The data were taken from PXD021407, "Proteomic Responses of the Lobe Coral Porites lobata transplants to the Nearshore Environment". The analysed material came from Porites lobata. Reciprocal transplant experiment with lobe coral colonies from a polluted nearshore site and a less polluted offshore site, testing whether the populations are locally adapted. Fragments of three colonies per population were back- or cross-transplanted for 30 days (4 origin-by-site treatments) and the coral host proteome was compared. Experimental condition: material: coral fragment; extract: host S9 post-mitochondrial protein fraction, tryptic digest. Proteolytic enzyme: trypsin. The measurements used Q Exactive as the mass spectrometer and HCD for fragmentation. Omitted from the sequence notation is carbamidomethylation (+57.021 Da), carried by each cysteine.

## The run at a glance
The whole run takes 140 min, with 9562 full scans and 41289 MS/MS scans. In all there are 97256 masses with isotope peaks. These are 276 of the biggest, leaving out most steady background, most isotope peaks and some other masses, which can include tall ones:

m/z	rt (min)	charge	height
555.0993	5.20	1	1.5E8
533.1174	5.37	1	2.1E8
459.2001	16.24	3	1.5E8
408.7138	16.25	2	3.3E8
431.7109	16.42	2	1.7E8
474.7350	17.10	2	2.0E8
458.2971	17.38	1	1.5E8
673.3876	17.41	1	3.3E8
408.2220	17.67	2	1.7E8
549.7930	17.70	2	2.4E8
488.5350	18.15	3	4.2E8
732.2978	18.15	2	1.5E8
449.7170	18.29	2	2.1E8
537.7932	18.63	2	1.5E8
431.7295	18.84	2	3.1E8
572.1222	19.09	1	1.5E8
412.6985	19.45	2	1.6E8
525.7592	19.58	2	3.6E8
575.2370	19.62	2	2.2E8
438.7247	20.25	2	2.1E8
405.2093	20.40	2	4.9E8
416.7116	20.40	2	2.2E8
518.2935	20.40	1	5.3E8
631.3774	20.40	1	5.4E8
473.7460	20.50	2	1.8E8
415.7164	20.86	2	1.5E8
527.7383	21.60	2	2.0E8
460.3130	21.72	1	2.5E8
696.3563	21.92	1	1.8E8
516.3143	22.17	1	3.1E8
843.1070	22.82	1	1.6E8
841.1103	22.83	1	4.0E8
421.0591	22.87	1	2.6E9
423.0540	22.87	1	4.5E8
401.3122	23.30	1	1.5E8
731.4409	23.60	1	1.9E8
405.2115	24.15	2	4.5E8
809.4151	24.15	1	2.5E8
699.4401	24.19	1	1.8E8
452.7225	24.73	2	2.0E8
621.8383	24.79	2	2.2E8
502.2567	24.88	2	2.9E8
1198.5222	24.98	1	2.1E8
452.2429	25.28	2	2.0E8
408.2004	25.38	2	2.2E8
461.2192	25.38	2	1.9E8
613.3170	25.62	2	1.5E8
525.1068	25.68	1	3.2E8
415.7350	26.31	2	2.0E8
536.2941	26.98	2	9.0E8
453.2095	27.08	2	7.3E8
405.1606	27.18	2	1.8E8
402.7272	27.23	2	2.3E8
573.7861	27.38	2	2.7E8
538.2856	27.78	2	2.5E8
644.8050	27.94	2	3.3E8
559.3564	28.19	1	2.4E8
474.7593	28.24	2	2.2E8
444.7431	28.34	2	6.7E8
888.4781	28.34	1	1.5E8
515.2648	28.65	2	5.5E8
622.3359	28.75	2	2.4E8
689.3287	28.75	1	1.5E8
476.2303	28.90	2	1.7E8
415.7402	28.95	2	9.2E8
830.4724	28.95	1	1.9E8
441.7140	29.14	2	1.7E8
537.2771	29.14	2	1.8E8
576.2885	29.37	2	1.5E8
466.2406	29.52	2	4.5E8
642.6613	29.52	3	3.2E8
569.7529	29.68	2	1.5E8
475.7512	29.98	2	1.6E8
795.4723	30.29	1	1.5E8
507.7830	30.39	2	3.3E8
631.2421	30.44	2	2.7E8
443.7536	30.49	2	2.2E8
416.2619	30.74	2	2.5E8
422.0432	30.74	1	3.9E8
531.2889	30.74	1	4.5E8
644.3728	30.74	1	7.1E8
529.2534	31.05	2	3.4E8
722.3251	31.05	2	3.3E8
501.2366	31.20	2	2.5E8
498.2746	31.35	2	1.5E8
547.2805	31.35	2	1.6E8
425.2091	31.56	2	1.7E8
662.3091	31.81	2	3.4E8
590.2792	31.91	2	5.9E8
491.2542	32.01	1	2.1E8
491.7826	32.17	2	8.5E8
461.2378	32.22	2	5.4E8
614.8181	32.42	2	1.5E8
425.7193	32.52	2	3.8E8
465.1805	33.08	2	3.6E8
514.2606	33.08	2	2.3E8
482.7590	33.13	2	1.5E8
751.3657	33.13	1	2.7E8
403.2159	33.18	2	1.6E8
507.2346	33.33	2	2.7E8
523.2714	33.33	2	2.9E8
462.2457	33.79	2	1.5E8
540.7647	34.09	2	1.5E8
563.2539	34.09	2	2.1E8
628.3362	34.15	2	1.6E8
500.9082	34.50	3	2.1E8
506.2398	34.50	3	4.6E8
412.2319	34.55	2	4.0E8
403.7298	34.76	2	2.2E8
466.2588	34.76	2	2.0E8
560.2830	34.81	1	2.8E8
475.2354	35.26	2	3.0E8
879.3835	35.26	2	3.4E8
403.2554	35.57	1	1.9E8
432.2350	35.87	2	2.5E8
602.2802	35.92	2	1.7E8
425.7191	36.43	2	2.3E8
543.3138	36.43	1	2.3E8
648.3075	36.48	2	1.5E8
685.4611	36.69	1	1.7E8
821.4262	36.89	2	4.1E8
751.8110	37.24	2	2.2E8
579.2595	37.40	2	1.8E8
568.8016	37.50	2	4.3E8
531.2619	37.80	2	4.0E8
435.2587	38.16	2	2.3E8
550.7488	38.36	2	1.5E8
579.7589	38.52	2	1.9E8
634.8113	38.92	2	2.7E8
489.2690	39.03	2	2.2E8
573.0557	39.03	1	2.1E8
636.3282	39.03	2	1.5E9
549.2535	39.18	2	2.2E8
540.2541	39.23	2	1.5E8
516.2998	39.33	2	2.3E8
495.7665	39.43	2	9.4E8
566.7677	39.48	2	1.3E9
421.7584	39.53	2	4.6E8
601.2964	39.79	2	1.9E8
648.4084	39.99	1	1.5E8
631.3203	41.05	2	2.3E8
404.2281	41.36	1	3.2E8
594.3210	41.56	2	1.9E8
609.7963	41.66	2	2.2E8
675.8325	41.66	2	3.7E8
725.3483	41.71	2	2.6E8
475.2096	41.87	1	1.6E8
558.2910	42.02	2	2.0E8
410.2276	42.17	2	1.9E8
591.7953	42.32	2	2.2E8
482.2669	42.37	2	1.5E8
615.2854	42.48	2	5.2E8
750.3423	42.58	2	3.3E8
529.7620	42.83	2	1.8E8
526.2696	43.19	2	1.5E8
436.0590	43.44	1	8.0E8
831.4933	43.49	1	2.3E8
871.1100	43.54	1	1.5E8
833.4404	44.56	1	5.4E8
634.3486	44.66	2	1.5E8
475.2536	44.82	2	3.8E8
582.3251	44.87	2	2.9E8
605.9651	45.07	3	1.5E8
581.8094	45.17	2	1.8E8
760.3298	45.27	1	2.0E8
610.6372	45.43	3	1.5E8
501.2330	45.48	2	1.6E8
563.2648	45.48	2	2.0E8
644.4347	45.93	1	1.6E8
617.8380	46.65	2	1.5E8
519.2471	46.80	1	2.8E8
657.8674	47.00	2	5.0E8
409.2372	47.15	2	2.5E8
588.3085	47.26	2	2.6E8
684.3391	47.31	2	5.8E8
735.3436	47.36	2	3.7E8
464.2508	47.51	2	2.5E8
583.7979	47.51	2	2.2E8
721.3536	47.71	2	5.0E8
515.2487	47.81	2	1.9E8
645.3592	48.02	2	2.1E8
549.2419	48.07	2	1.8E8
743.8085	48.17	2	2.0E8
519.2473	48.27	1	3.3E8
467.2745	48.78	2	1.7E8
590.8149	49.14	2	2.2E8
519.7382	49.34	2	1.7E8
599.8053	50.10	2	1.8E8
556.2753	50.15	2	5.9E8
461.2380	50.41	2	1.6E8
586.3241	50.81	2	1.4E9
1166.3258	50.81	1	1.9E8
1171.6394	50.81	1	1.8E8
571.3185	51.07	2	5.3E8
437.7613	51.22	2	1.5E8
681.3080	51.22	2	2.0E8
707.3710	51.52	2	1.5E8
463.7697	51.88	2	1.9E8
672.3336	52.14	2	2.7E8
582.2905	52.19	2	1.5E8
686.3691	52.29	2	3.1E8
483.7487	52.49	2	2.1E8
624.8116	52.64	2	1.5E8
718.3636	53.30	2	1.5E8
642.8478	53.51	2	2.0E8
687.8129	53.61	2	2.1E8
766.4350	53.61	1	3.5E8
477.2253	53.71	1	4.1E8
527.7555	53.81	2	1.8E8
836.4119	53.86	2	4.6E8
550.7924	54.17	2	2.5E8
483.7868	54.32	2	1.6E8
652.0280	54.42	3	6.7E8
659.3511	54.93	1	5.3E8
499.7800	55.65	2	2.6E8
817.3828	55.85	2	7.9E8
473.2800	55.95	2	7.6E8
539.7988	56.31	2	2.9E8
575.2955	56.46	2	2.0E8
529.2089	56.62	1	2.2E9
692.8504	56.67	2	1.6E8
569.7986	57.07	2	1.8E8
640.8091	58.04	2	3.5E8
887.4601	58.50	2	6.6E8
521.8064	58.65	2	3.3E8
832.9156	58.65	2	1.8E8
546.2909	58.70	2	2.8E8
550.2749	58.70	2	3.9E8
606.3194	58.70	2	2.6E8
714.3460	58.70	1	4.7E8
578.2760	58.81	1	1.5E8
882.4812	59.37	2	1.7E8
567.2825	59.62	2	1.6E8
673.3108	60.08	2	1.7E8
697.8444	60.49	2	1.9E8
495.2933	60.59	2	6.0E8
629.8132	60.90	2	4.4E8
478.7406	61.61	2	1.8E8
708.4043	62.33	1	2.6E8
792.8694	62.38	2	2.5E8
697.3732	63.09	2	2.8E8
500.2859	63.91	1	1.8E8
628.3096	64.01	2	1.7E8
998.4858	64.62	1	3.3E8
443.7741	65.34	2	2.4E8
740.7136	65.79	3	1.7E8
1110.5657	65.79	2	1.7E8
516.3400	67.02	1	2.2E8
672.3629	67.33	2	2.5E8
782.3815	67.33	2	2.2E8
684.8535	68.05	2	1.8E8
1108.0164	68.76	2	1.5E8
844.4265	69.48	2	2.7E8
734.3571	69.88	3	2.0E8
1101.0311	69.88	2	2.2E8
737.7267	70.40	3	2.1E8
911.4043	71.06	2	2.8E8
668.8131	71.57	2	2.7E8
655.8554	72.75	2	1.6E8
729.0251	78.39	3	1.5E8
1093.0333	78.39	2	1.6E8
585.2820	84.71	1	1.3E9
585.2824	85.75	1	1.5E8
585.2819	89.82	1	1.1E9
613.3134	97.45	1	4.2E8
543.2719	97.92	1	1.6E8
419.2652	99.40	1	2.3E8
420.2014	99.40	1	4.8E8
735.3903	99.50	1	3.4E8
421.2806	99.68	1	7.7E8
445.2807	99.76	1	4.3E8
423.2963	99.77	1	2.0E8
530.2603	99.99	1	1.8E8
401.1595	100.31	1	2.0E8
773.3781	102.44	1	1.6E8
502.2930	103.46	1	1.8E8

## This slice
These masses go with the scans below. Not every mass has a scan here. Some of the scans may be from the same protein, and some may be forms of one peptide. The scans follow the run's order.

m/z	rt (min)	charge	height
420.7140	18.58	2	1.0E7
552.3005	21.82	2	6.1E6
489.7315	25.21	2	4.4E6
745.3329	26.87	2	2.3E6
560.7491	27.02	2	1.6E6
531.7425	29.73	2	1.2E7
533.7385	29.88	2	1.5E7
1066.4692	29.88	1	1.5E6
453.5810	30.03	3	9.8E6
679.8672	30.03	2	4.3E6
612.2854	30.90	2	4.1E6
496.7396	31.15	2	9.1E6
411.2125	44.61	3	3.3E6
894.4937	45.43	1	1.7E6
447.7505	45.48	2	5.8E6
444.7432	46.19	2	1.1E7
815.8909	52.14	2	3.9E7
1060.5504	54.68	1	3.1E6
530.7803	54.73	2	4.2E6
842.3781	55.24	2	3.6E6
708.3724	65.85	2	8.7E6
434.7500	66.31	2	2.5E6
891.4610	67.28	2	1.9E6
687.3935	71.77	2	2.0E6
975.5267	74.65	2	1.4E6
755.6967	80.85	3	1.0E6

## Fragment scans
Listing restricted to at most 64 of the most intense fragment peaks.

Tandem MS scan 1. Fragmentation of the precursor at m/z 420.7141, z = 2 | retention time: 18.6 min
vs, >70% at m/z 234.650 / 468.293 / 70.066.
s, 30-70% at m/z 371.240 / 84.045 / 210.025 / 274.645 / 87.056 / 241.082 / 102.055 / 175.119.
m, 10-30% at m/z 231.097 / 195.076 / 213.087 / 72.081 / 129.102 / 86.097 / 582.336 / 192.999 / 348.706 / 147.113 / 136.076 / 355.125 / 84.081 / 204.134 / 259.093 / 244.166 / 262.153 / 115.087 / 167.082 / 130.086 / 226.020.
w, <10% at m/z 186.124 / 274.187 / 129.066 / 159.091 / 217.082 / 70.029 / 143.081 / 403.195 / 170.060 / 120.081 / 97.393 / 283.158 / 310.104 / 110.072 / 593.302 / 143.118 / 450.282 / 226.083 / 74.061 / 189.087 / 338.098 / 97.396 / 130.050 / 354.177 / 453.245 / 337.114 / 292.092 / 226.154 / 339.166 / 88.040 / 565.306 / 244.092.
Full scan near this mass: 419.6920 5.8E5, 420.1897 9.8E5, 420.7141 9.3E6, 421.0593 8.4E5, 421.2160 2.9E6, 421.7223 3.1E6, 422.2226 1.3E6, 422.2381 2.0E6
Best hit: EENPPVR (0.90)
Source protein: PX domain-containing protein (PLOB_00041944, A0ABN8PEH5)
Fragment annotation: 175.119 y1 +R, 274.187 y2 +V, 371.240 y3 +P, 468.293 y4 +P, 234.650 y4 2+, 582.336 y5 +N, 259.093 b2 +EE, 450.282 y4-H2O, 565.306 y5-NH3, 283.158 y5-NH3 2+, 241.082 b2-H2O, 355.125 b3-H2O, 102.055 a1, 231.097 a2, 226.083 int EN-H2O, 244.092 int EN, 70.066 immonium P, 72.081 immonium V, 84.045 immonium E-H2O, 87.056 immonium N

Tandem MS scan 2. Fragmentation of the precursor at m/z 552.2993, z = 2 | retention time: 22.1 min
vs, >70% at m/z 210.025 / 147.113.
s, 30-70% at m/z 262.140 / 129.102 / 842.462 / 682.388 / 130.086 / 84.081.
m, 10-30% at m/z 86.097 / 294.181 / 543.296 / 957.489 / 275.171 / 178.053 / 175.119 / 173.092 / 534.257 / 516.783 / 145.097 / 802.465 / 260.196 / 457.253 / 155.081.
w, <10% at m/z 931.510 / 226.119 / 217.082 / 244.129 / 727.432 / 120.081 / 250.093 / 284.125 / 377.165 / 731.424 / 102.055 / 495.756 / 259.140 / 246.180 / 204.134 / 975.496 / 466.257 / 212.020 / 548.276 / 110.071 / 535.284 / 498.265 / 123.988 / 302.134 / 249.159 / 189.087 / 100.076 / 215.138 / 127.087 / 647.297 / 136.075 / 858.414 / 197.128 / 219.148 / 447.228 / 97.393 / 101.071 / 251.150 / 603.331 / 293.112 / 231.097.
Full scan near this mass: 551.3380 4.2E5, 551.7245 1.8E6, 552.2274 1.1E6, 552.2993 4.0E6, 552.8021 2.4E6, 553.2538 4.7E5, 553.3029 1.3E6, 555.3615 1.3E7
Best hit: ATEAKDELVK (0.99)
Source protein: ADP-ribosylation factor (PLOB_00028440, A0ABN8NU35)
Fragment annotation: 147.113 y1 +K, 246.180 y2 +V, 603.331 y5 +DEL, 731.424 y6 +K, 802.465 y7 +A, 931.510 y8 +E, 466.257 y8 2+, 516.783 y9 2+ +T, 173.092 b2 +AT, 302.134 b3 +E, 858.414 b8, 957.489 b9 +V, 129.102 y1-H2O, 130.086 y1-NH3, 457.253 y8-H2O 2+, 155.081 b2-H2O, 284.125 b3-H2O, 145.097 a2, 543.296 parent-H2O 2+, 84.081 immonium K-NH3, 86.097 immonium L/I, 102.055 immonium E

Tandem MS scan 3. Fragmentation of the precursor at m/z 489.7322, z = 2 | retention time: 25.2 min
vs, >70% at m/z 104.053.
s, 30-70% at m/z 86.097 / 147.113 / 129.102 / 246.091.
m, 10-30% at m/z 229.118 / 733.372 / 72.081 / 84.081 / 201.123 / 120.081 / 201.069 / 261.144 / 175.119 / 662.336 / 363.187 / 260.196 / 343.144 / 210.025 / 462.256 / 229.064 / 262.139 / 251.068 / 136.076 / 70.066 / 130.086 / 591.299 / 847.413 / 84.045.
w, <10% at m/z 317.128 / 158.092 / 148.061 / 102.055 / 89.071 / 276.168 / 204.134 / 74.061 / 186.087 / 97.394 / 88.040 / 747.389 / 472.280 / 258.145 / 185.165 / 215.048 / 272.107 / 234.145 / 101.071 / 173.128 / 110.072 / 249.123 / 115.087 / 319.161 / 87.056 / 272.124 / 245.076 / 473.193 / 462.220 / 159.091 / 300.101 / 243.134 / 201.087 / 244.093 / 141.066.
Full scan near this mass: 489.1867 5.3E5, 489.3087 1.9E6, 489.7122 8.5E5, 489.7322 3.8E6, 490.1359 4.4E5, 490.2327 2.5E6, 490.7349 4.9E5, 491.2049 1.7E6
Best hit: MNAAEVTDK (0.99)
Source protein: ADP-ribosylation factor (PLOB_00028440, A0ABN8NU35)
Fragment annotation: 147.113 y1 +K, 262.139 y2 +D, 363.187 y3 +T, 462.256 y4 +V, 591.299 y5 +E, 662.336 y6 +A, 733.372 y7 +A, 847.413 y8 +N, 246.091 b2 +MN, 317.128 b3 +A, 129.102 y1-H2O, 130.086 y1-NH3, 229.064 b2-NH3, 300.101 b3-NH3, 158.092 int NA-CO, 173.128 int VT-CO, 186.087 int NA, 201.087 int AE, 201.123 int VT, 229.118 int EV, 272.124 int AAE, 72.081 immonium V, 74.061 immonium T, 84.045 immonium E-H2O, 84.081 immonium K-NH3, 87.056 immonium N, 88.040 immonium D, 102.055 immonium E, 104.053 immonium M

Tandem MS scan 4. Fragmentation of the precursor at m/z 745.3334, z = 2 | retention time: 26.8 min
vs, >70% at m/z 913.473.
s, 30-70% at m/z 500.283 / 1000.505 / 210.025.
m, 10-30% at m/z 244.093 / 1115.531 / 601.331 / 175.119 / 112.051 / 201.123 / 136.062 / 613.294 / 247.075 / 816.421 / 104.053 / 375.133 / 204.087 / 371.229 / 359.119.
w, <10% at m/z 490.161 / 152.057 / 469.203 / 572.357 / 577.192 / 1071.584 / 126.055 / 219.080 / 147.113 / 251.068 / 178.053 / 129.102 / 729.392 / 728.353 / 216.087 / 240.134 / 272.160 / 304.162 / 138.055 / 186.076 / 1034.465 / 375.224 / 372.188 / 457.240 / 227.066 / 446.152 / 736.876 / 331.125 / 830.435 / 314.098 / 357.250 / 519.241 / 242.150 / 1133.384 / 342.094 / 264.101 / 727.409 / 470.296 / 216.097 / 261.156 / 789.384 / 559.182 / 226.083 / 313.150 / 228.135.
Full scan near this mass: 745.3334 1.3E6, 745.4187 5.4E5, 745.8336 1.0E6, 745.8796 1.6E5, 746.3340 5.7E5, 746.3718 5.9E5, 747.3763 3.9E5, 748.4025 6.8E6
Best hit: MDQDSPSQTPVER (0.99)
Source protein: Mucosa-associated lymphoid tissue lymphoma translocation protein 1 (PLOB_00020030, A0ABN8RJC4)
Fragment annotation: 175.119 y1 +R, 304.162 y2 +E, 500.283 y4 +PV, 601.331 y5 +T, 729.392 y6 +Q, 816.421 y7 +S, 913.473 y8 +P, 457.240 y8 2+, 1000.505 y9 +S, 1115.531 y10 +D, 247.075 b2 +MD, 375.133 b3 +Q, 490.161 b4 +D, 577.192 b5 +S, 613.294 y11-H2O 2+, 559.182 b5-H2O, 219.080 a2, 216.097 int SQ, 244.093 int DQ, 313.150 int PSQ, 331.125 int QDS, 359.119 int DQD, 446.152 int DQDS, 104.053 immonium M

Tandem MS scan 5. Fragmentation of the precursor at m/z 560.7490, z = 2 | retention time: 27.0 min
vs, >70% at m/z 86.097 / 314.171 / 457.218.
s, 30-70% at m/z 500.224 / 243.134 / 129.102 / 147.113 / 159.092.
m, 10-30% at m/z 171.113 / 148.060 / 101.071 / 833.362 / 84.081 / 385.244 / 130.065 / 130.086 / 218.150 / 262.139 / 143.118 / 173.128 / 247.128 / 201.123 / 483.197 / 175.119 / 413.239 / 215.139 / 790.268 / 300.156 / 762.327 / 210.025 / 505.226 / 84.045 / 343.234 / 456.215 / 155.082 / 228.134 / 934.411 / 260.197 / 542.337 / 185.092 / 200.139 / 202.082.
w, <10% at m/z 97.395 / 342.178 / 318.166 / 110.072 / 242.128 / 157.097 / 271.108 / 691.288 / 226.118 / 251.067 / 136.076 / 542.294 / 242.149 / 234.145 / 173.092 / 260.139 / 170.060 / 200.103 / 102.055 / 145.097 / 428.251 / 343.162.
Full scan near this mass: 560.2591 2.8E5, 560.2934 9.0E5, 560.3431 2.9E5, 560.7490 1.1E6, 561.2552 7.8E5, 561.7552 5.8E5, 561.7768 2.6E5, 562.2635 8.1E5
Best hit: WTAAADGADDK (0.99)
Source protein: Cytoplasmic FMR1-interacting protein (PLOB_00021492, A0ABN8NNQ1)
Fragment annotation: 147.113 y1 +K, 262.139 y2 +D, 505.226 y5 +GAD, 691.288 y7 +AD, 762.327 y8 +A, 833.362 y9 +A, 934.411 y10 +T, 129.102 y1-H2O, 130.086 y1-NH3, 260.139 a2, 84.081 immonium K-NH3, 159.092 immonium W

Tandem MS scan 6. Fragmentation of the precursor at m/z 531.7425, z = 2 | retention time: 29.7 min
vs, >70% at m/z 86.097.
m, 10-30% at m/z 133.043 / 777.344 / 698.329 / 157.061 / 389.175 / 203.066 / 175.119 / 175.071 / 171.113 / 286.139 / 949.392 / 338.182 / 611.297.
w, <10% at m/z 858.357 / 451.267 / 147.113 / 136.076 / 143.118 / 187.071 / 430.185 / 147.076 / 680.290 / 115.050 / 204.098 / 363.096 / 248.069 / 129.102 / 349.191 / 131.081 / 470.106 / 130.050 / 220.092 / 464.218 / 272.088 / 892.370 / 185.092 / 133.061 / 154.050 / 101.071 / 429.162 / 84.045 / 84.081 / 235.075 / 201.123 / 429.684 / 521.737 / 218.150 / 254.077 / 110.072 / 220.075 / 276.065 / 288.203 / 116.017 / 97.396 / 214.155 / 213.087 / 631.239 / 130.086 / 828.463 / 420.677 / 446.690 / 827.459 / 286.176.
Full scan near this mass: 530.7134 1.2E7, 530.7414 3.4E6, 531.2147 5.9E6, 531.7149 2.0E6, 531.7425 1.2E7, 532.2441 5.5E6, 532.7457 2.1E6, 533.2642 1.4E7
Best hit: IGDPSEDMAK (0.99)
Source protein: peptidylprolyl isomerase (PLOB_00022243, A0ABN8NN56)
Fragment annotation: 147.113 y1 +K, 218.150 y2 +A, 349.191 y3 +M, 464.218 y4 +D, 680.290 y6 +SE, 777.344 y7 +P, 389.175 y7 2+, 892.370 y8 +D, 446.690 y8 2+, 949.392 y9 +G, 171.113 b2 +IG, 286.139 b3 +D, 129.102 y1-H2O, 130.086 y1-NH3, 201.123 y2-NH3, 143.118 a2, 185.092 int PS, 213.087 int DP, 429.162 int DPSE, 631.239 int PSEDMA, 84.045 immonium E-H2O, 84.081 immonium K-NH3, 86.097 immonium L/I

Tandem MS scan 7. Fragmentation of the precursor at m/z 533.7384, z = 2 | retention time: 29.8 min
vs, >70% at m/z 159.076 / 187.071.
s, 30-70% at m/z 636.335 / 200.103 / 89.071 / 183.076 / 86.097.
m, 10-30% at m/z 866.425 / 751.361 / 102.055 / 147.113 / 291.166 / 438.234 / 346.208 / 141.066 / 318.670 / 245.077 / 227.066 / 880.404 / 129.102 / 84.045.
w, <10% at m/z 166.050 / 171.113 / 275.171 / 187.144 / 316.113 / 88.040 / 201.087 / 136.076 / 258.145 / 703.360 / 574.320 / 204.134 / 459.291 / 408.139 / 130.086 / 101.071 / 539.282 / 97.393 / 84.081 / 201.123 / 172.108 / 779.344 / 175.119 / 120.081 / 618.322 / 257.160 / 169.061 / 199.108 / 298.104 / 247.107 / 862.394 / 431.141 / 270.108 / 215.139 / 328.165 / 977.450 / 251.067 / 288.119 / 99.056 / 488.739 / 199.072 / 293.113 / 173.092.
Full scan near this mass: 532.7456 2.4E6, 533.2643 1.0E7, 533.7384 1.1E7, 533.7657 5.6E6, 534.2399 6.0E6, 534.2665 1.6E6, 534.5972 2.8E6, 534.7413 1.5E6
Best hit: DAEDPTFSGK (0.99)
Source protein: Dehydrogenase/reductase SDR family member 1 (PLOB_00008933, A0ABN8QPI8)
Fragment annotation: 147.113 y1 +K, 204.134 y2 +G, 291.166 y3 +S, 438.234 y4 +F, 539.282 y5 +T, 636.335 y6 +P, 318.670 y6 2+, 751.361 y7 +D, 880.404 y8 +E, 187.071 b2 +DA, 316.113 b3 +E, 431.141 b4 +D, 129.102 y1-H2O, 130.086 y1-NH3, 618.322 y6-H2O, 862.394 y8-H2O, 169.061 b2-H2O, 298.104 b3-H2O, 88.040 a1, 159.076 a2, 288.119 a3, 171.113 int PT-CO, 173.092 int AE-CO, 183.076 int AE-H2O, 199.108 int PT, 201.087 int AE, 227.066 int ED-H2O, 245.077 int ED, 84.045 immonium E-H2O, 84.081 immonium K-NH3, 102.055 immonium E, 120.081 immonium F
Probably mixed in: AQYEDIAQK (2+, m/z 533.26): 200.103 b2, 275.171 y2, 346.208 y3, 459.291 y4, 574.320 y5, 703.360 y6, 866.425 y7

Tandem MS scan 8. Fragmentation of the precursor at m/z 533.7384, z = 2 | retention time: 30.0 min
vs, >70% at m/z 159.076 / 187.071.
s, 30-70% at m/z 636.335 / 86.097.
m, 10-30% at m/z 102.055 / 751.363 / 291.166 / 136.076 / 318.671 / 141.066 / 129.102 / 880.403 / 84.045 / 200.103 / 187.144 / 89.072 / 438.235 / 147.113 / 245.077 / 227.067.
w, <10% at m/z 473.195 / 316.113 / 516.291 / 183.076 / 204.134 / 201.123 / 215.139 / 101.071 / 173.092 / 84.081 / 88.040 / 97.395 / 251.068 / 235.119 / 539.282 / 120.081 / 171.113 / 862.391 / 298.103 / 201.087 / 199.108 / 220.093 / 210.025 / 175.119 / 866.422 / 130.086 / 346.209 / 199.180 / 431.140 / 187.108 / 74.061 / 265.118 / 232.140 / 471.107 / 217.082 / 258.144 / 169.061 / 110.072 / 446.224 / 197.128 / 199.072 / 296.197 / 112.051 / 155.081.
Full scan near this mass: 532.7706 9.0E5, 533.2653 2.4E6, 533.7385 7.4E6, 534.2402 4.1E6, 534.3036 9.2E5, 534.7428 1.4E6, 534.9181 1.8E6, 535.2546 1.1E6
The same precursor as scan 7 and at about the same time. Recurring here: scan 7's y2, y3, y4, y5, y6, y6 2+, y7 and y8.
Best hit: DAEDPTFSGK (0.99)
Source protein: Dehydrogenase/reductase SDR family member 1 (PLOB_00008933, A0ABN8QPI8)
Fragment annotation: 147.113 y1 +K, 204.134 y2 +G, 291.166 y3 +S, 438.235 y4 +F, 539.282 y5 +T, 636.335 y6 +P, 318.671 y6 2+, 751.363 y7 +D, 880.403 y8 +E, 187.071 b2 +DA, 316.113 b3 +E, 431.140 b4 +D, 129.102 y1-H2O, 130.086 y1-NH3, 187.108 y2-NH3, 862.391 y8-H2O, 169.061 b2-H2O, 298.103 b3-H2O, 88.040 a1, 159.076 a2, 171.113 int PT-CO, 173.092 int AE-CO, 183.076 int AE-H2O, 199.108 int PT, 201.087 int AE, 217.082 int ED-CO, 227.067 int ED-H2O, 245.077 int ED, 74.061 immonium T, 84.045 immonium E-H2O, 84.081 immonium K-NH3, 102.055 immonium E, 120.081 immonium F

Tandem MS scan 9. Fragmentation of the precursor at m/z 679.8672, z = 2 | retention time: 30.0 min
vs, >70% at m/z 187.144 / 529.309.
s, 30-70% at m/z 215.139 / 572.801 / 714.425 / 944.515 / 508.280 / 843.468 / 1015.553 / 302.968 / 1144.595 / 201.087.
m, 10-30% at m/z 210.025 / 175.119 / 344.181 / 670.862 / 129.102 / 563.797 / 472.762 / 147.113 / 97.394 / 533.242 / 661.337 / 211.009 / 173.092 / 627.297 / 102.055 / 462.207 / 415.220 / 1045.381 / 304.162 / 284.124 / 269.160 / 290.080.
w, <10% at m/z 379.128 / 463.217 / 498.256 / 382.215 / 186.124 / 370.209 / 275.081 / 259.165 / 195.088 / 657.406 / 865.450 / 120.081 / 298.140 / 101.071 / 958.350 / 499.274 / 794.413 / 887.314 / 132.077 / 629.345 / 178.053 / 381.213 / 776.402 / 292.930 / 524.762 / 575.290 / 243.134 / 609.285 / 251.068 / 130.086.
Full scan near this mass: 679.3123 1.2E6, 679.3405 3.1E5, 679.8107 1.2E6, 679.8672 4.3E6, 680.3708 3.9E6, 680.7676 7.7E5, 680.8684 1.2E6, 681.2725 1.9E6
Best hit: TLEATEGKPGSLR (0.99)
Source protein: Dehydrogenase/reductase SDR family member 1 (PLOB_00008933, A0ABN8QPI8)
Fragment annotation: 175.119 y1 +R, 529.309 y5, 657.406 y6 +K, 714.425 y7 +G, 843.468 y8 +E, 944.515 y9 +T, 472.762 y9 2+, 1015.553 y10 +A, 508.280 y10 2+, 1144.595 y11 +E, 572.801 y11 2+, 629.345 y12 2+ +L, 215.139 b2 +TL, 344.181 b3 +E, 415.220 b4 +A, 499.274 y10-H2O 2+, 563.797 y11-H2O 2+, 498.256 b5-H2O, 627.297 b6-H2O, 187.144 a2, 670.862 parent-H2O 2+, 173.092 int AT, 186.124 int GK, 201.087 int EA, 243.134 int LE, 370.209 int KPGS, 102.055 immonium E

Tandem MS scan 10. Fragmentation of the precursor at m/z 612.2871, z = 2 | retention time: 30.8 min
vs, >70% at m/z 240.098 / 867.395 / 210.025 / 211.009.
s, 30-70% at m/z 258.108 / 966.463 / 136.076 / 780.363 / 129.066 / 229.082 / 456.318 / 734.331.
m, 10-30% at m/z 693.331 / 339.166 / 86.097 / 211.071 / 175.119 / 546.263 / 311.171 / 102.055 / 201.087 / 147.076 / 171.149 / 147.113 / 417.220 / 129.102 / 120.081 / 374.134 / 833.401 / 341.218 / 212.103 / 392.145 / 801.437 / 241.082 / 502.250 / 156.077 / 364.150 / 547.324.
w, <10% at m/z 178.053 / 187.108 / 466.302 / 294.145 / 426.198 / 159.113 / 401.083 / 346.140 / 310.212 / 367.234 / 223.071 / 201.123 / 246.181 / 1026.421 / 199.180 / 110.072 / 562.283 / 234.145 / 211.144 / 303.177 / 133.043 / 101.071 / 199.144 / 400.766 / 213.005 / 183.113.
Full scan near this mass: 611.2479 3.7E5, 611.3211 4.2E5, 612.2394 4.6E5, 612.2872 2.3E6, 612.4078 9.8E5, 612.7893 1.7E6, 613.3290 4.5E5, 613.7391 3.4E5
Best hit: EQVSSFENQR (0.99)
Source protein: Mucosa-associated lymphoid tissue lymphoma translocation protein 1 (PLOB_00020030, A0ABN8RJC4)
Fragment annotation: 175.119 y1 +R, 303.177 y2 +Q, 417.220 y3 +N, 546.263 y4 +E, 693.331 y5 +F, 780.363 y6 +S, 867.395 y7 +S, 966.463 y8 +V, 258.108 b2 +EQ, 240.098 b2-H2O, 241.082 b2-NH3, 339.166 b3-H2O, 426.198 b4-H2O, 102.055 a1, 346.140 int SFE-H2O, 364.150 int SFE, 101.071 immonium Q, 120.081 immonium F

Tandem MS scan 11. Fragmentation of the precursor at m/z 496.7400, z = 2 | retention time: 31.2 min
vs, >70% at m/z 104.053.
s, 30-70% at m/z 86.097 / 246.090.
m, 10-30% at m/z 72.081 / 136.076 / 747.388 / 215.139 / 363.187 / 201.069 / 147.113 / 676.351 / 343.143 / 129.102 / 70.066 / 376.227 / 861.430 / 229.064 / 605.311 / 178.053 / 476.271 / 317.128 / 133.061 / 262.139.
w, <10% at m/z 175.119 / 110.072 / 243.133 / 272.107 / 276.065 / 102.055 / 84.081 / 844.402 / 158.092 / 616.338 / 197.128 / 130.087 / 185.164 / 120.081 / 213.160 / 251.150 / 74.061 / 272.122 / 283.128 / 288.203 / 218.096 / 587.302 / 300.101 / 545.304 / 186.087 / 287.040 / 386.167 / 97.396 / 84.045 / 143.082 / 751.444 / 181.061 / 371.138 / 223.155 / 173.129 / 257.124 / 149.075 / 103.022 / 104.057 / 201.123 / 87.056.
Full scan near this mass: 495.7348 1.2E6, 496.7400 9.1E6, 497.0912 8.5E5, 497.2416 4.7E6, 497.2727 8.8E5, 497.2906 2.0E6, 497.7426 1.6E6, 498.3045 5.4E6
Best hit: MNAAEITDK (0.99)
Source protein: a variant or close relative of ADP-ribosylation factor (PLOB_00028440, A0ABN8NU35)
Fragment annotation: 147.113 y1 +K, 262.139 y2 +D, 363.187 y3 +T, 476.271 y4 +I, 605.311 y5 +E, 676.351 y6 +A, 747.388 y7 +A, 861.430 y8 +N, 246.090 b2 +MN, 317.128 b3 +A, 129.102 y1-H2O, 130.087 y1-NH3, 587.302 y5-H2O, 844.402 y8-NH3, 229.064 b2-NH3, 300.101 b3-NH3, 371.138 b4-NH3, 218.096 a2, 143.082 int AA, 158.092 int NA-CO, 186.087 int NA, 197.128 int IT-H2O, 215.139 int IT, 243.133 int EI, 257.124 int NAA, 272.122 int AAE, 386.167 int NAAE, 74.061 immonium T, 84.045 immonium E-H2O, 84.081 immonium K-NH3, 86.097 immonium L/I, 87.056 immonium N, 102.055 immonium E, 104.053 immonium M

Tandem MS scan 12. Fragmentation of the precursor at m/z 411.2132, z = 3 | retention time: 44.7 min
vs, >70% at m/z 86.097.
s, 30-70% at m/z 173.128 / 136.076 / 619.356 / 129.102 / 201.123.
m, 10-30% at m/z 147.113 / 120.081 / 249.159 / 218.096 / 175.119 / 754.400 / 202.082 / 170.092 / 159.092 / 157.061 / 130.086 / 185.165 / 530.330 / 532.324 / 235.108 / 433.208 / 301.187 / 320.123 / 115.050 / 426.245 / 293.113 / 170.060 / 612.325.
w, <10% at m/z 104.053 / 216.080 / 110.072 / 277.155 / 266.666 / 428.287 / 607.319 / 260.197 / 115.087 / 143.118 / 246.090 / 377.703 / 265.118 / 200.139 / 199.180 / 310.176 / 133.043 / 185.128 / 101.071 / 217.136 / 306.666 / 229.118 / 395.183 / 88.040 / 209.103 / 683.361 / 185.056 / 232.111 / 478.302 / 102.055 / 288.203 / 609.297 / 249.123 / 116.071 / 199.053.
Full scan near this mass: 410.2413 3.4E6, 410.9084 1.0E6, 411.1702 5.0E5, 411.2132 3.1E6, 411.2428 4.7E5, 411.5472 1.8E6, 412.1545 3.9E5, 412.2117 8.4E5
Best hit: SNYIAAWHAAK (0.99)
Source protein: Dehydrogenase/reductase SDR family member 1 (PLOB_00008933, A0ABN8QPI8)
Fragment annotation: 147.113 y1 +K, 426.245 y4 +HAA, 612.325 y5 +W, 306.666 y5 2+, 683.361 y6 +A, 754.400 y7 +A, 377.703 y7 2+, 202.082 b2 +SN, 129.102 y1-H2O, 130.086 y1-NH3, 200.139 y2-H2O, 201.123 y2-NH3, 185.056 b2-NH3, 395.183 int AWH, 86.097 immonium L/I, 110.072 immonium H, 136.076 immonium Y, 159.092 immonium W

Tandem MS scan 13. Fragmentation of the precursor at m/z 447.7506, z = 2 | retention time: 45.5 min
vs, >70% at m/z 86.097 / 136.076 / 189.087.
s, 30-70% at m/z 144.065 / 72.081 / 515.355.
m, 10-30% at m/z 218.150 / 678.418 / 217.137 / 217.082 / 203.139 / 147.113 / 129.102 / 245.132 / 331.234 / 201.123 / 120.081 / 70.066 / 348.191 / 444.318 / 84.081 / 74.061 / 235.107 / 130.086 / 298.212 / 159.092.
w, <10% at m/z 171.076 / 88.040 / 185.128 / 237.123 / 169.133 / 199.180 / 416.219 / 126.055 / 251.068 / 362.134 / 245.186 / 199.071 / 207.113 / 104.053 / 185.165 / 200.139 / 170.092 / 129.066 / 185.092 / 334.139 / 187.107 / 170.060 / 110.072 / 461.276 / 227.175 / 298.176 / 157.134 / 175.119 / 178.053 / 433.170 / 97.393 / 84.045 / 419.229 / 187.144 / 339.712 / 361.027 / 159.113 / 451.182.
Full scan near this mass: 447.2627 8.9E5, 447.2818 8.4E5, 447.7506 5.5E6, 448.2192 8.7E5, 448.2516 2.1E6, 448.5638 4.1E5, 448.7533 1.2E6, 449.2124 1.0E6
Best hit: DTYAILAK (0.99)
Source protein: PX domain-containing protein (PLOB_00041944, A0ABN8PEH5)
Fragment annotation: 147.113 y1 +K, 218.150 y2 +A, 331.234 y3 +L, 444.318 y4 +I, 515.355 y5 +A, 678.418 y6 +Y, 339.712 y6 2+, 217.082 b2 +DT, 451.182 b4 +YA, 129.102 y1-H2O, 130.086 y1-NH3, 200.139 y2-H2O, 201.123 y2-NH3, 199.071 b2-H2O, 362.134 b3-H2O, 433.170 b4-H2O, 88.040 a1, 189.087 a2, 157.134 int AI-CO, 185.128 int AI, 199.180 int IL-CO, 207.113 int YA-CO, 227.175 int IL, 235.107 int YA, 298.212 int AIL, 348.191 int YAI, 461.276 int YAIL, 74.061 immonium T, 84.081 immonium K-NH3, 86.097 immonium L/I, 136.076 immonium Y

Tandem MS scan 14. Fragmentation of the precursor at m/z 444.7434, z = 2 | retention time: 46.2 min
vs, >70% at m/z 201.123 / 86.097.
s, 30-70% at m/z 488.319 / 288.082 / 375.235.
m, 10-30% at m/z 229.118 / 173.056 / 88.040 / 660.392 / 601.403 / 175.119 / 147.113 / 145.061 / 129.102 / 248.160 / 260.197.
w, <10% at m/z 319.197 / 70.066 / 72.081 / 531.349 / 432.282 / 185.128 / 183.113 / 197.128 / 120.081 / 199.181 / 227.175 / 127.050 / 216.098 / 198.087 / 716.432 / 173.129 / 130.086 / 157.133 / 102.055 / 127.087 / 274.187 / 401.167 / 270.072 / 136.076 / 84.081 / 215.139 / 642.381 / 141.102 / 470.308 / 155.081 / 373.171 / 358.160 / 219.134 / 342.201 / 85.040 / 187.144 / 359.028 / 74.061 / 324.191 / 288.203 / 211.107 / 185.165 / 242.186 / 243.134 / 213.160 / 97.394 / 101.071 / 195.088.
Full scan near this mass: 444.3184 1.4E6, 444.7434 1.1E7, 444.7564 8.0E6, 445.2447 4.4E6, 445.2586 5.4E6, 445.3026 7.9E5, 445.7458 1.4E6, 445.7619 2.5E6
Best hit: DGDLLTVR (0.99)
Source protein: peptidylprolyl isomerase (PLOB_00022243, A0ABN8NN56)
Fragment annotation: 175.119 y1 +R, 274.187 y2 +V, 375.235 y3 +T, 488.319 y4 +L, 601.403 y5 +L, 716.432 y6 +D, 173.056 b2 +DG, 288.082 b3 +D, 401.167 b4 +L, 470.308 y4-H2O, 270.072 b3-H2O, 88.040 a1, 145.061 a2, 373.171 a4, 173.129 int TV-CO, 183.113 int TV-H2O, 187.144 int LT-CO, 197.128 int LT-H2O, 199.181 int LL-CO, 201.123 int TV, 215.139 int LT, 227.175 int LL, 229.118 int DL, 342.201 int DLL, 72.081 immonium V, 74.061 immonium T, 86.097 immonium L/I

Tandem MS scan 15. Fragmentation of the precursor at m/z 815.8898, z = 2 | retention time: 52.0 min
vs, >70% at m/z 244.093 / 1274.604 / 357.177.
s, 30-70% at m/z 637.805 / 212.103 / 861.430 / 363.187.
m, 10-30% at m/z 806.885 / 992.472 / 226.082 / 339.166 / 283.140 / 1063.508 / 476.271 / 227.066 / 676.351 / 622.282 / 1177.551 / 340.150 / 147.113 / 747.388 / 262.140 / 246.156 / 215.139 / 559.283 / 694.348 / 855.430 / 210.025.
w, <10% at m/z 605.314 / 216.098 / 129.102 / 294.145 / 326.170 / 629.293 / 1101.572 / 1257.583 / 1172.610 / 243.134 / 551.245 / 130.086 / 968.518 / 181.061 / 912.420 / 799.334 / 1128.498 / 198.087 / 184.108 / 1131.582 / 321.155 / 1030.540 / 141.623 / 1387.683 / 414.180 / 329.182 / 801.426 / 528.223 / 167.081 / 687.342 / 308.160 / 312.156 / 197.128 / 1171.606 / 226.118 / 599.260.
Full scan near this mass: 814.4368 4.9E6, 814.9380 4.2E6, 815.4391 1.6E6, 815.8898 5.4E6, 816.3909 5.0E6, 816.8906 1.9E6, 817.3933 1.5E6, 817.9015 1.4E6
Against scan 11, this peptide measures about 638.30 Da heavier. The peaks in common include that scan's y1, y2, y3, y4, y5, y6, y7 and y8.
Best hit: QDLPNAMNAAEITDK (0.99)
Source protein: a variant or close relative of ADP-ribosylation factor (PLOB_00028440, A0ABN8NU35)
Fragment annotation: 147.113 y1 +K, 262.140 y2 +D, 363.187 y3 +T, 476.271 y4 +I, 605.314 y5 +E, 676.351 y6 +A, 747.388 y7 +A, 861.430 y8 +N, 992.472 y9 +M, 1063.508 y10 +A, 1177.551 y11 +N, 1274.604 y12 +P, 637.805 y12 2+, 1387.683 y13 +L, 694.348 y13 2+, 244.093 b2 +QD, 357.177 b3 +L, 129.102 y1-H2O, 130.086 y1-NH3, 1257.583 y12-NH3, 629.293 y12-NH3 2+, 226.082 b2-H2O, 227.066 b2-NH3, 339.166 b3-H2O, 340.150 b3-NH3, 551.245 b5-NH3, 622.282 b6-NH3, 216.098 a2, 329.182 a3, 806.885 parent-H2O 2+, 184.108 int PN-CO, 197.128 int IT-H2O, 212.103 int PN, 215.139 int IT, 243.134 int EI, 283.140 int PNA, 326.170 int DLP, 414.180 int PNAM, 528.223 int PNAMN, 599.260 int PNAMNA

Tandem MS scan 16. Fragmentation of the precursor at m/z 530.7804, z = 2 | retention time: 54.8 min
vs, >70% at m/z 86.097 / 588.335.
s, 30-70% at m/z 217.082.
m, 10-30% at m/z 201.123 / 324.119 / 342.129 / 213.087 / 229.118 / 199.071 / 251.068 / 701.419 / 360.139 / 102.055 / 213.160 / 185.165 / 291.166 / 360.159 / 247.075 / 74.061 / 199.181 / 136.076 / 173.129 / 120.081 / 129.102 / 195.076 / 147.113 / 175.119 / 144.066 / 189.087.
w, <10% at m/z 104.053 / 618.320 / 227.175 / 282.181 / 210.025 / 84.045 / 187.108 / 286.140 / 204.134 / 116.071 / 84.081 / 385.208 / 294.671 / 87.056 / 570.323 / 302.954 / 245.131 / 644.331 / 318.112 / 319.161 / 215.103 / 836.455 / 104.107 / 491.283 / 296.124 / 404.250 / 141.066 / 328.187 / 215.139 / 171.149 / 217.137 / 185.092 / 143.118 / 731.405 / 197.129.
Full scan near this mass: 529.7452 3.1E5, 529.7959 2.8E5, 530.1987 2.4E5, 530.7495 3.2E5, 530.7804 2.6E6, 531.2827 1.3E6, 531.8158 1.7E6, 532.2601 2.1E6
Best hit: (ac)-TSELPSLSGK (0.99)
Source protein: Dehydrogenase/reductase SDR family member 1 (PLOB_00008933, A0ABN8QPI8)
Fragment annotation: 147.113 y1 +K, 204.134 y2 +G, 291.166 y3 +S, 404.250 y4 +L, 491.283 y5 +S, 588.335 y6 +P, 294.671 y6 2+, 701.419 y7 +L, 144.066 b1 +(ac)-T, 360.139 b3 +SE, 129.102 y1-H2O, 187.108 y2-NH3, 570.323 y6-H2O, 213.087 b2-H2O, 342.129 b3-H2O, 116.071 a1, 385.208 int PSLS, 74.061 immonium T, 84.045 immonium E-H2O, 84.081 immonium K-NH3, 86.097 immonium L/I, 102.055 immonium E

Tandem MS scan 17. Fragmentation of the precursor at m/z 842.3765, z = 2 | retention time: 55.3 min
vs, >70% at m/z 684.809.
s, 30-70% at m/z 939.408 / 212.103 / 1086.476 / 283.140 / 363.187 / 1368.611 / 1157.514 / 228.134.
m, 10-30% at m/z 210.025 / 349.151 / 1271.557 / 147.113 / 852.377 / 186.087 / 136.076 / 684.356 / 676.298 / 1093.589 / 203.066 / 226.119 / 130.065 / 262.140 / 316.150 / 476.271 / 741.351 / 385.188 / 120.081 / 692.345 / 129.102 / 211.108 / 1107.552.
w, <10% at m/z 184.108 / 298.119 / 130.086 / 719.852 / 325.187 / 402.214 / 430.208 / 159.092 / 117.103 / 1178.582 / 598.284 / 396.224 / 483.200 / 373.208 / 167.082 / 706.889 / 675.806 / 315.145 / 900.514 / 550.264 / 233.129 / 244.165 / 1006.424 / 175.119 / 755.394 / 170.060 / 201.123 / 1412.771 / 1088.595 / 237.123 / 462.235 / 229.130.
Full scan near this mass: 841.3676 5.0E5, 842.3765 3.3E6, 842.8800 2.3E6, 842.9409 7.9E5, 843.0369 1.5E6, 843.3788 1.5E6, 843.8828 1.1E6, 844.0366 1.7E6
Best hit: SDLPNAFSCSEITDK (0.90)
Source protein: a variant or close relative of ADP-ribosylation factor (PLOB_00028440, A0ABN8NU35)
Fragment annotation: 147.113 y1 +K, 262.140 y2 +D, 363.187 y3 +T, 476.271 y4 +I, 692.345 y6 +SE, 852.377 y7 +C, 939.408 y8 +S, 1086.476 y9 +F, 1157.514 y10 +A, 1271.557 y11 +N, 1368.611 y12 +P, 684.809 y12 2+, 741.351 y13 2+ +L, 203.066 b2 +SD, 316.150 b3 +L, 598.284 b6 +PNA, 129.102 y1-H2O, 130.086 y1-NH3, 675.806 y12-H2O 2+, 676.298 y12-NH3 2+, 184.108 int PN-CO, 186.087 int NA, 212.103 int PN, 283.140 int PNA, 325.187 int LPN, 396.224 int LPNA, 430.208 int PNAF, 120.081 immonium F

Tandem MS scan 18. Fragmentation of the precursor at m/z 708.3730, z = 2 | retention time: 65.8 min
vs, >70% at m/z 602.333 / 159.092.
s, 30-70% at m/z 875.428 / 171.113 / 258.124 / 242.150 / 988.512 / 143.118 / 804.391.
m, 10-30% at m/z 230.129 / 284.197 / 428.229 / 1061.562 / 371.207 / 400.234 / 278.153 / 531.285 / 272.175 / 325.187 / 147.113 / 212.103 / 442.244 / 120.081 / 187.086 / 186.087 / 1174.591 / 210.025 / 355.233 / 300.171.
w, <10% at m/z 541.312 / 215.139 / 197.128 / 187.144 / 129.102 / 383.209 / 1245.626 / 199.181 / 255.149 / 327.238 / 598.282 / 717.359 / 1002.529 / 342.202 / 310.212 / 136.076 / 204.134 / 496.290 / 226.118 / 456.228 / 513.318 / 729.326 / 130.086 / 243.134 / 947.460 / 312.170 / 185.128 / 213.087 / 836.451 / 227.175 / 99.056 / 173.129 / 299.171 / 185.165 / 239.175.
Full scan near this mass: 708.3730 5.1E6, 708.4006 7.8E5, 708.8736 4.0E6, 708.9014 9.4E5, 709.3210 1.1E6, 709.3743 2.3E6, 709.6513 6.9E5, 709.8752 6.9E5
Best hit: AVAWLASDPNIMK (0.99)
Source protein: Dehydrogenase/reductase SDR family member 1 (PLOB_00008933, A0ABN8QPI8)
Fragment annotation: 147.113 y1 +K, 278.153 y2 +M, 602.333 y5 +PNI, 717.359 y6 +D, 804.391 y7 +S, 875.428 y8 +A, 988.512 y9 +L, 1174.591 y10 +W, 1245.626 y11 +A, 171.113 b2 +AV, 242.150 b3 +A, 428.229 b4 +W, 541.312 b5 +L, 129.102 y1-H2O, 130.086 y1-NH3, 143.118 a2, 400.234 a4, 513.318 a5, 185.128 int LA, 212.103 int PN, 213.087 int DP, 230.129 int AW-CO, 258.124 int AW, 272.175 int WL-CO, 300.171 int WL, 325.187 int PNI, 371.207 int AWL, 442.244 int AWLA, 456.228 int PNIM, 159.092 immonium W

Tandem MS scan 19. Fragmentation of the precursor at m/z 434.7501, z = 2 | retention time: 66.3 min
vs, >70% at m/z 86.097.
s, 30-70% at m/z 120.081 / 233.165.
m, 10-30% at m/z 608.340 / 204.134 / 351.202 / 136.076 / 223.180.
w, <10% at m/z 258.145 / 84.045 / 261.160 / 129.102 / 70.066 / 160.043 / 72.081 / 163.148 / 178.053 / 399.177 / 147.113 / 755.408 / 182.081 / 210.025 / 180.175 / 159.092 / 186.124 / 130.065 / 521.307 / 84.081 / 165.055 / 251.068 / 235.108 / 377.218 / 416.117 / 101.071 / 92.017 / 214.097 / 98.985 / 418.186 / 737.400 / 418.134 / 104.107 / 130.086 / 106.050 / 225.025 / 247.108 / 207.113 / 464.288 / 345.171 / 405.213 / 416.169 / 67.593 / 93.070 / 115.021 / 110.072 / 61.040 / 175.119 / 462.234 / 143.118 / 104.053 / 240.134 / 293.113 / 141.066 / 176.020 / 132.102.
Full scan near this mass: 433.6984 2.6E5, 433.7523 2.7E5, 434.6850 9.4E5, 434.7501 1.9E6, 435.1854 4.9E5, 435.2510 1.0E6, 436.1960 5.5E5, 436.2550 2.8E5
Best hit: LFSGLFGK (0.99)
Source protein: ADP-ribosylation factor (PLOB_00028440, A0ABN8NU35)
Fragment annotation: 147.113 y1 +K, 204.134 y2 +G, 351.202 y3 +F, 464.288 y4 +L, 521.307 y5 +G, 608.340 y6 +S, 755.408 y7 +F, 261.160 b2 +LF, 405.213 b4 +SG, 129.102 y1-H2O, 130.086 y1-NH3, 186.124 y2-H2O, 737.400 y7-H2O, 233.165 a2, 377.218 a4, 207.113 int FS-CO, 235.108 int FS, 240.134 int SGL-H2O, 258.145 int SGL, 84.081 immonium K-NH3, 86.097 immonium L/I, 120.081 immonium F

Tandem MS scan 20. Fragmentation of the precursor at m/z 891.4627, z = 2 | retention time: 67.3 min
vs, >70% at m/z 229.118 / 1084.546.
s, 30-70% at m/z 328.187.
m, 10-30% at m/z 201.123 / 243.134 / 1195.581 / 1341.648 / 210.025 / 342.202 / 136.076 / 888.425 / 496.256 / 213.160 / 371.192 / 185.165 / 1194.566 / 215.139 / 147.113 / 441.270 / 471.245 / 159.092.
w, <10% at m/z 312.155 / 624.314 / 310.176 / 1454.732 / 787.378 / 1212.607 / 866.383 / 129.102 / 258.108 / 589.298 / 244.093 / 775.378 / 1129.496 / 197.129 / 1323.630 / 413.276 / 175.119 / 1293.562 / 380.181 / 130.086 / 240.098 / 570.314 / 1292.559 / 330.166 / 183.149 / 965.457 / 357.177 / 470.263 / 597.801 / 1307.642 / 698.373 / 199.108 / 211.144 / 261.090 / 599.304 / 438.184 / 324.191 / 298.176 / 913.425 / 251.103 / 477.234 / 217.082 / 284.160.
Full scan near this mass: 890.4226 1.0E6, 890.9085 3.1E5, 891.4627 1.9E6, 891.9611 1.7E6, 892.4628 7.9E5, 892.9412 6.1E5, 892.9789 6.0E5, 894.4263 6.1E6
Best hit: VEVLEQPVTYQWYK (0.99)
Source protein: Mucosa-associated lymphoid tissue lymphoma translocation protein 1 (PLOB_00020030, A0ABN8RJC4)
Fragment annotation: 147.113 y1 +K, 310.176 y2 +Y, 496.256 y3 +W, 624.314 y4 +Q, 787.378 y5 +Y, 888.425 y6 +T, 1084.546 y8 +PV, 1212.607 y9 +Q, 1341.648 y10 +E, 1454.732 y11 +L, 229.118 b2 +VE, 328.187 b3 +V, 441.270 b4 +L, 570.314 b5 +E, 698.373 b6 +Q, 129.102 y1-H2O, 130.086 y1-NH3, 1195.581 y9-NH3, 597.801 y9-H2O 2+, 1323.630 y10-H2O, 201.123 a2, 413.276 a4, 185.165 int VL-CO, 197.129 int PV, 213.160 int VL, 215.139 int LE-CO, 240.098 int EQ-H2O, 243.134 int LE, 258.108 int EQ, 298.176 int PVT, 324.191 int EVL-H2O, 342.202 int EVL, 371.192 int LEQ, 470.263 int VLEQ, 471.245 int EVLE, 589.298 int PVTYQ, 775.378 int PVTYQW, 136.076 immonium Y, 159.092 immonium W

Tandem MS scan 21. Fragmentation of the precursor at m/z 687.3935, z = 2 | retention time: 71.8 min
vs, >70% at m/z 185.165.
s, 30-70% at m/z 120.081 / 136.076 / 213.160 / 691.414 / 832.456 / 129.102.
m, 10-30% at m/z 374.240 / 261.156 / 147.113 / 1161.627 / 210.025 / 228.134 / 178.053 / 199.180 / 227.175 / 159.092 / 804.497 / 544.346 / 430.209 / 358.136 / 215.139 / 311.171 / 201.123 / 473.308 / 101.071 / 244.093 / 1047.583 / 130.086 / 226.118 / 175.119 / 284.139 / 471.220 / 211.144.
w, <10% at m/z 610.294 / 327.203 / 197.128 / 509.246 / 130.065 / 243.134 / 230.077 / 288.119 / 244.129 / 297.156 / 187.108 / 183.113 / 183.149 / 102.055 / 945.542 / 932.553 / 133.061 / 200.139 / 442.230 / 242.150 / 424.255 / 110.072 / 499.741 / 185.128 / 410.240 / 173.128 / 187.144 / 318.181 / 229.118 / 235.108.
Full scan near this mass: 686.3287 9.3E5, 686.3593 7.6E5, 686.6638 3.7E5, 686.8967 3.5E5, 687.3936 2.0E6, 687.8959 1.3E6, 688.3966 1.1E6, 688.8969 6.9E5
Best hit: VLNDQIFAVLNK (0.99)
Source protein: Cytoplasmic FMR1-interacting protein (PLOB_00021492, A0ABN8NNQ1)
Fragment annotation: 147.113 y1 +K, 261.156 y2 +N, 374.240 y3 +L, 473.308 y4 +V, 544.346 y5 +A, 691.414 y6 +F, 804.497 y7 +I, 932.553 y8 +Q, 1047.583 y9 +D, 1161.627 y10 +N, 213.160 b2 +VL, 327.203 b3 +N, 442.230 b4 +D, 129.102 y1-H2O, 130.086 y1-NH3, 244.129 y2-NH3, 185.165 a2, 200.139 int LN-CO, 228.134 int LN, 230.077 int ND, 242.150 int QI, 244.093 int DQ, 318.181 int FAV, 358.136 int NDQ, 471.220 int LNDQ, 101.071 immonium Q, 120.081 immonium F

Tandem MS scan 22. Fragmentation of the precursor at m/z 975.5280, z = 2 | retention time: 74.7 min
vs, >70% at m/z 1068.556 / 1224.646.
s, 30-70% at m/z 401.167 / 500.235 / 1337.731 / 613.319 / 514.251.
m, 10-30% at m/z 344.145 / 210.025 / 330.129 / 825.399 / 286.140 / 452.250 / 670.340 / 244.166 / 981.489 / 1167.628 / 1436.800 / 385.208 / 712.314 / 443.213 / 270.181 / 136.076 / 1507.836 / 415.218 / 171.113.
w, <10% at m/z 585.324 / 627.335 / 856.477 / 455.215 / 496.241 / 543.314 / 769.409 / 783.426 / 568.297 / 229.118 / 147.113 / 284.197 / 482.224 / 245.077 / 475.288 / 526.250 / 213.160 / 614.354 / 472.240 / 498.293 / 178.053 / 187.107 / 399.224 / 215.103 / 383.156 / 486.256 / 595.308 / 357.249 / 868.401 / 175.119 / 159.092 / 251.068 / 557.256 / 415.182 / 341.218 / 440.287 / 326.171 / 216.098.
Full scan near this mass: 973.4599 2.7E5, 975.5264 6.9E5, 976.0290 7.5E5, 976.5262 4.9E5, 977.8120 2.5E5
Best hit: IDDVAVIGVPDLEAGELPK (0.99)
Source protein: 4-coumarate--CoA ligase (PLOB_00007445, A0ABN8QJZ8)
Fragment annotation: 147.113 y1 +K, 244.166 y2 +P, 357.249 y3 +L, 543.314 y5 +GE, 614.354 y6 +A, 856.477 y8 +LE, 486.256 y9 2+ +D, 1068.556 y10 +P, 1167.628 y11 +V, 1224.646 y12 +G, 1337.731 y13 +I, 1436.800 y14 +V, 1507.836 y15 +A, 229.118 b2 +ID, 344.145 b3 +D, 443.213 b4 +V, 514.251 b5 +A, 613.319 b6 +V, 783.426 b8 +IG, 496.241 b5-H2O, 595.308 b6-H2O, 415.218 a4, 585.324 a6, 171.113 int VA, 187.107 int DV-CO, 213.160 int VI, 215.103 int DV, 270.181 int VAV, 284.197 int AVI, 286.140 int DVA, 326.171 int PDL, 330.129 int DDV, 341.218 int AVIG, 385.208 int DVAV, 401.167 int DDVA, 455.215 int PDLE, 526.250 int PDLEA

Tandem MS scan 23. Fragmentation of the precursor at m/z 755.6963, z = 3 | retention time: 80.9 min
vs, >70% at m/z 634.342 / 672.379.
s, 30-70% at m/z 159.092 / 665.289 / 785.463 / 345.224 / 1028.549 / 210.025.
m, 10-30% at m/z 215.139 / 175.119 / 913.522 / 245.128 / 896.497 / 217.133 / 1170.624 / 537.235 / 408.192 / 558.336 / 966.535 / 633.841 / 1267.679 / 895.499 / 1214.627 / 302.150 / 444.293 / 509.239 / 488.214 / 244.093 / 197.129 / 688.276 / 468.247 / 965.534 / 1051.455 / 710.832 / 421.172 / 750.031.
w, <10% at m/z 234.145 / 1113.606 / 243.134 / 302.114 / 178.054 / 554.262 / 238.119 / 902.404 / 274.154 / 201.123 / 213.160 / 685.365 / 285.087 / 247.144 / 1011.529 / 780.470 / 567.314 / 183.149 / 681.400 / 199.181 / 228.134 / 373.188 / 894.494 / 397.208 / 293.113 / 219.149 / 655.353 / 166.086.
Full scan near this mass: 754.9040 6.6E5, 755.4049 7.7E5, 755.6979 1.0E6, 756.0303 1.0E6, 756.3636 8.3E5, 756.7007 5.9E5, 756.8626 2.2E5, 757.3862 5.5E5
Best hit: PFYEQPASMWDQLNNVGLR (0.99)
Source protein: Dehydrogenase/reductase SDR family member 1 (PLOB_00008933, A0ABN8QPI8)
Fragment annotation: 175.119 y1 +R, 345.224 y3 +GL, 444.293 y4 +V, 558.336 y5 +N, 672.379 y6 +N, 785.463 y7 +L, 913.522 y8 +Q, 1028.549 y9 +D, 1214.627 y10 +W, 245.128 b2 +PF, 408.192 b3 +Y, 537.235 b4 +E, 665.289 b5 +Q, 1051.455 b9, 655.353 y6-NH3, 896.497 y8-NH3, 1011.529 y9-NH3, 902.404 b8-H2O, 217.133 a2, 509.239 a4, 228.134 int LN, 244.093 int DQ, 293.113 int YE, 302.114 int WD, 421.172 int YEQ, 688.276 int PASMWD, 159.092 immonium W

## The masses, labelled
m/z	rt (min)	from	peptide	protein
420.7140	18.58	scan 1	EENPPVR	PX domain-containing protein (A0ABN8PEH5)
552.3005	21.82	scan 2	ATEAKDELVK	ADP-ribosylation factor (A0ABN8NU35)
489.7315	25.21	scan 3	MNAAEVTDK	ADP-ribosylation factor (A0ABN8NU35)
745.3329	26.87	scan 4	MDQDSPSQTPVER	Mucosa-associated lymphoid tissue lymphoma translocation protein 1 (A0ABN8RJC4)
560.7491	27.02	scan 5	WTAAADGADDK	Cytoplasmic FMR1-interacting protein (A0ABN8NNQ1)
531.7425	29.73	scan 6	IGDPSEDMAK	peptidylprolyl isomerase (A0ABN8NN56)
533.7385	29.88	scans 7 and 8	DAEDPTFSGK	Dehydrogenase/reductase SDR family member 1 (A0ABN8QPI8)
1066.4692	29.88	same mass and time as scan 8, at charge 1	DAEDPTFSGK	Dehydrogenase/reductase SDR family member 1 (A0ABN8QPI8)
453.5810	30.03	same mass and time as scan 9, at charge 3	TLEATEGKPGSLR	Dehydrogenase/reductase SDR family member 1 (A0ABN8QPI8)
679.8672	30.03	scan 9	TLEATEGKPGSLR	Dehydrogenase/reductase SDR family member 1 (A0ABN8QPI8)
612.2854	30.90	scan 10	EQVSSFENQR	Mucosa-associated lymphoid tissue lymphoma translocation protein 1 (A0ABN8RJC4)
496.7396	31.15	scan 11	MNAAEITDK	a variant or close relative of ADP-ribosylation factor (A0ABN8NU35)
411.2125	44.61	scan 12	SNYIAAWHAAK	Dehydrogenase/reductase SDR family member 1 (A0ABN8QPI8)
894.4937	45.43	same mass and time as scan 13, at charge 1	DTYAILAK	PX domain-containing protein (A0ABN8PEH5)
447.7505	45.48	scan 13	DTYAILAK	PX domain-containing protein (A0ABN8PEH5)
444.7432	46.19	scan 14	DGDLLTVR	peptidylprolyl isomerase (A0ABN8NN56)
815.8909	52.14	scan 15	QDLPNAMNAAEITDK	a variant or close relative of ADP-ribosylation factor (A0ABN8NU35)
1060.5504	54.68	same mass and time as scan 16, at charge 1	(ac)-TSELPSLSGK	Dehydrogenase/reductase SDR family member 1 (A0ABN8QPI8)
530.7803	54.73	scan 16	(ac)-TSELPSLSGK	Dehydrogenase/reductase SDR family member 1 (A0ABN8QPI8)
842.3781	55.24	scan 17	SDLPNAFSCSEITDK	a variant or close relative of ADP-ribosylation factor (A0ABN8NU35)
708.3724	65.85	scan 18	AVAWLASDPNIMK	Dehydrogenase/reductase SDR family member 1 (A0ABN8QPI8)
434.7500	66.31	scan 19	LFSGLFGK	ADP-ribosylation factor (A0ABN8NU35)
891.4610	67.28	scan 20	VEVLEQPVTYQWYK	Mucosa-associated lymphoid tissue lymphoma translocation protein 1 (A0ABN8RJC4)
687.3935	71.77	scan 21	VLNDQIFAVLNK	Cytoplasmic FMR1-interacting protein (A0ABN8NNQ1)
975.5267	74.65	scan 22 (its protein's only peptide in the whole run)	IDDVAVIGVPDLEAGELPK	4-coumarate--CoA ligase (A0ABN8QJZ8) (rests on one peptide)
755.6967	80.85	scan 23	PFYEQPASMWDQLNNVGLR	Dehydrogenase/reductase SDR family member 1 (A0ABN8QPI8)

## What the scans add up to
- Scans 1 and 13: 2 peptides of PX domain-containing protein (PLOB_00041944, A0ABN8PEH5). These scans cover residues 319-325 and 536-543 of its 552 residues.
- Scans 2, 3, 11, 15, 17 and 19: 6 peptides of ADP-ribosylation factor (PLOB_00028440, A0ABN8NU35) or of its close relatives.
- Scans 4, 10 and 20: 3 peptides of Mucosa-associated lymphoid tissue lymphoma translocation protein 1 (PLOB_00020030, A0ABN8RJC4). These scans cover residues 48-57, 229-242 and 659-671 of its 724 residues.
- Scans 5 and 21: 2 peptides of Cytoplasmic FMR1-interacting protein (PLOB_00021492, A0ABN8NNQ1). These scans cover residues 330-340 and 1214-1225 of its 1252 residues.
- Scans 6 and 14: 2 peptides of peptidylprolyl isomerase (PLOB_00022243, A0ABN8NN56). These scans cover residues 45-52 and 129-138 of its 208 residues.
- Scans 7, 8, 9, 12, 16, 18 and 23: 6 peptides of Dehydrogenase/reductase SDR family member 1 (PLOB_00008933, A0ABN8QPI8). These scans cover residues 2-11, 43-55, 118-147 and 233-255 of its 319 residues.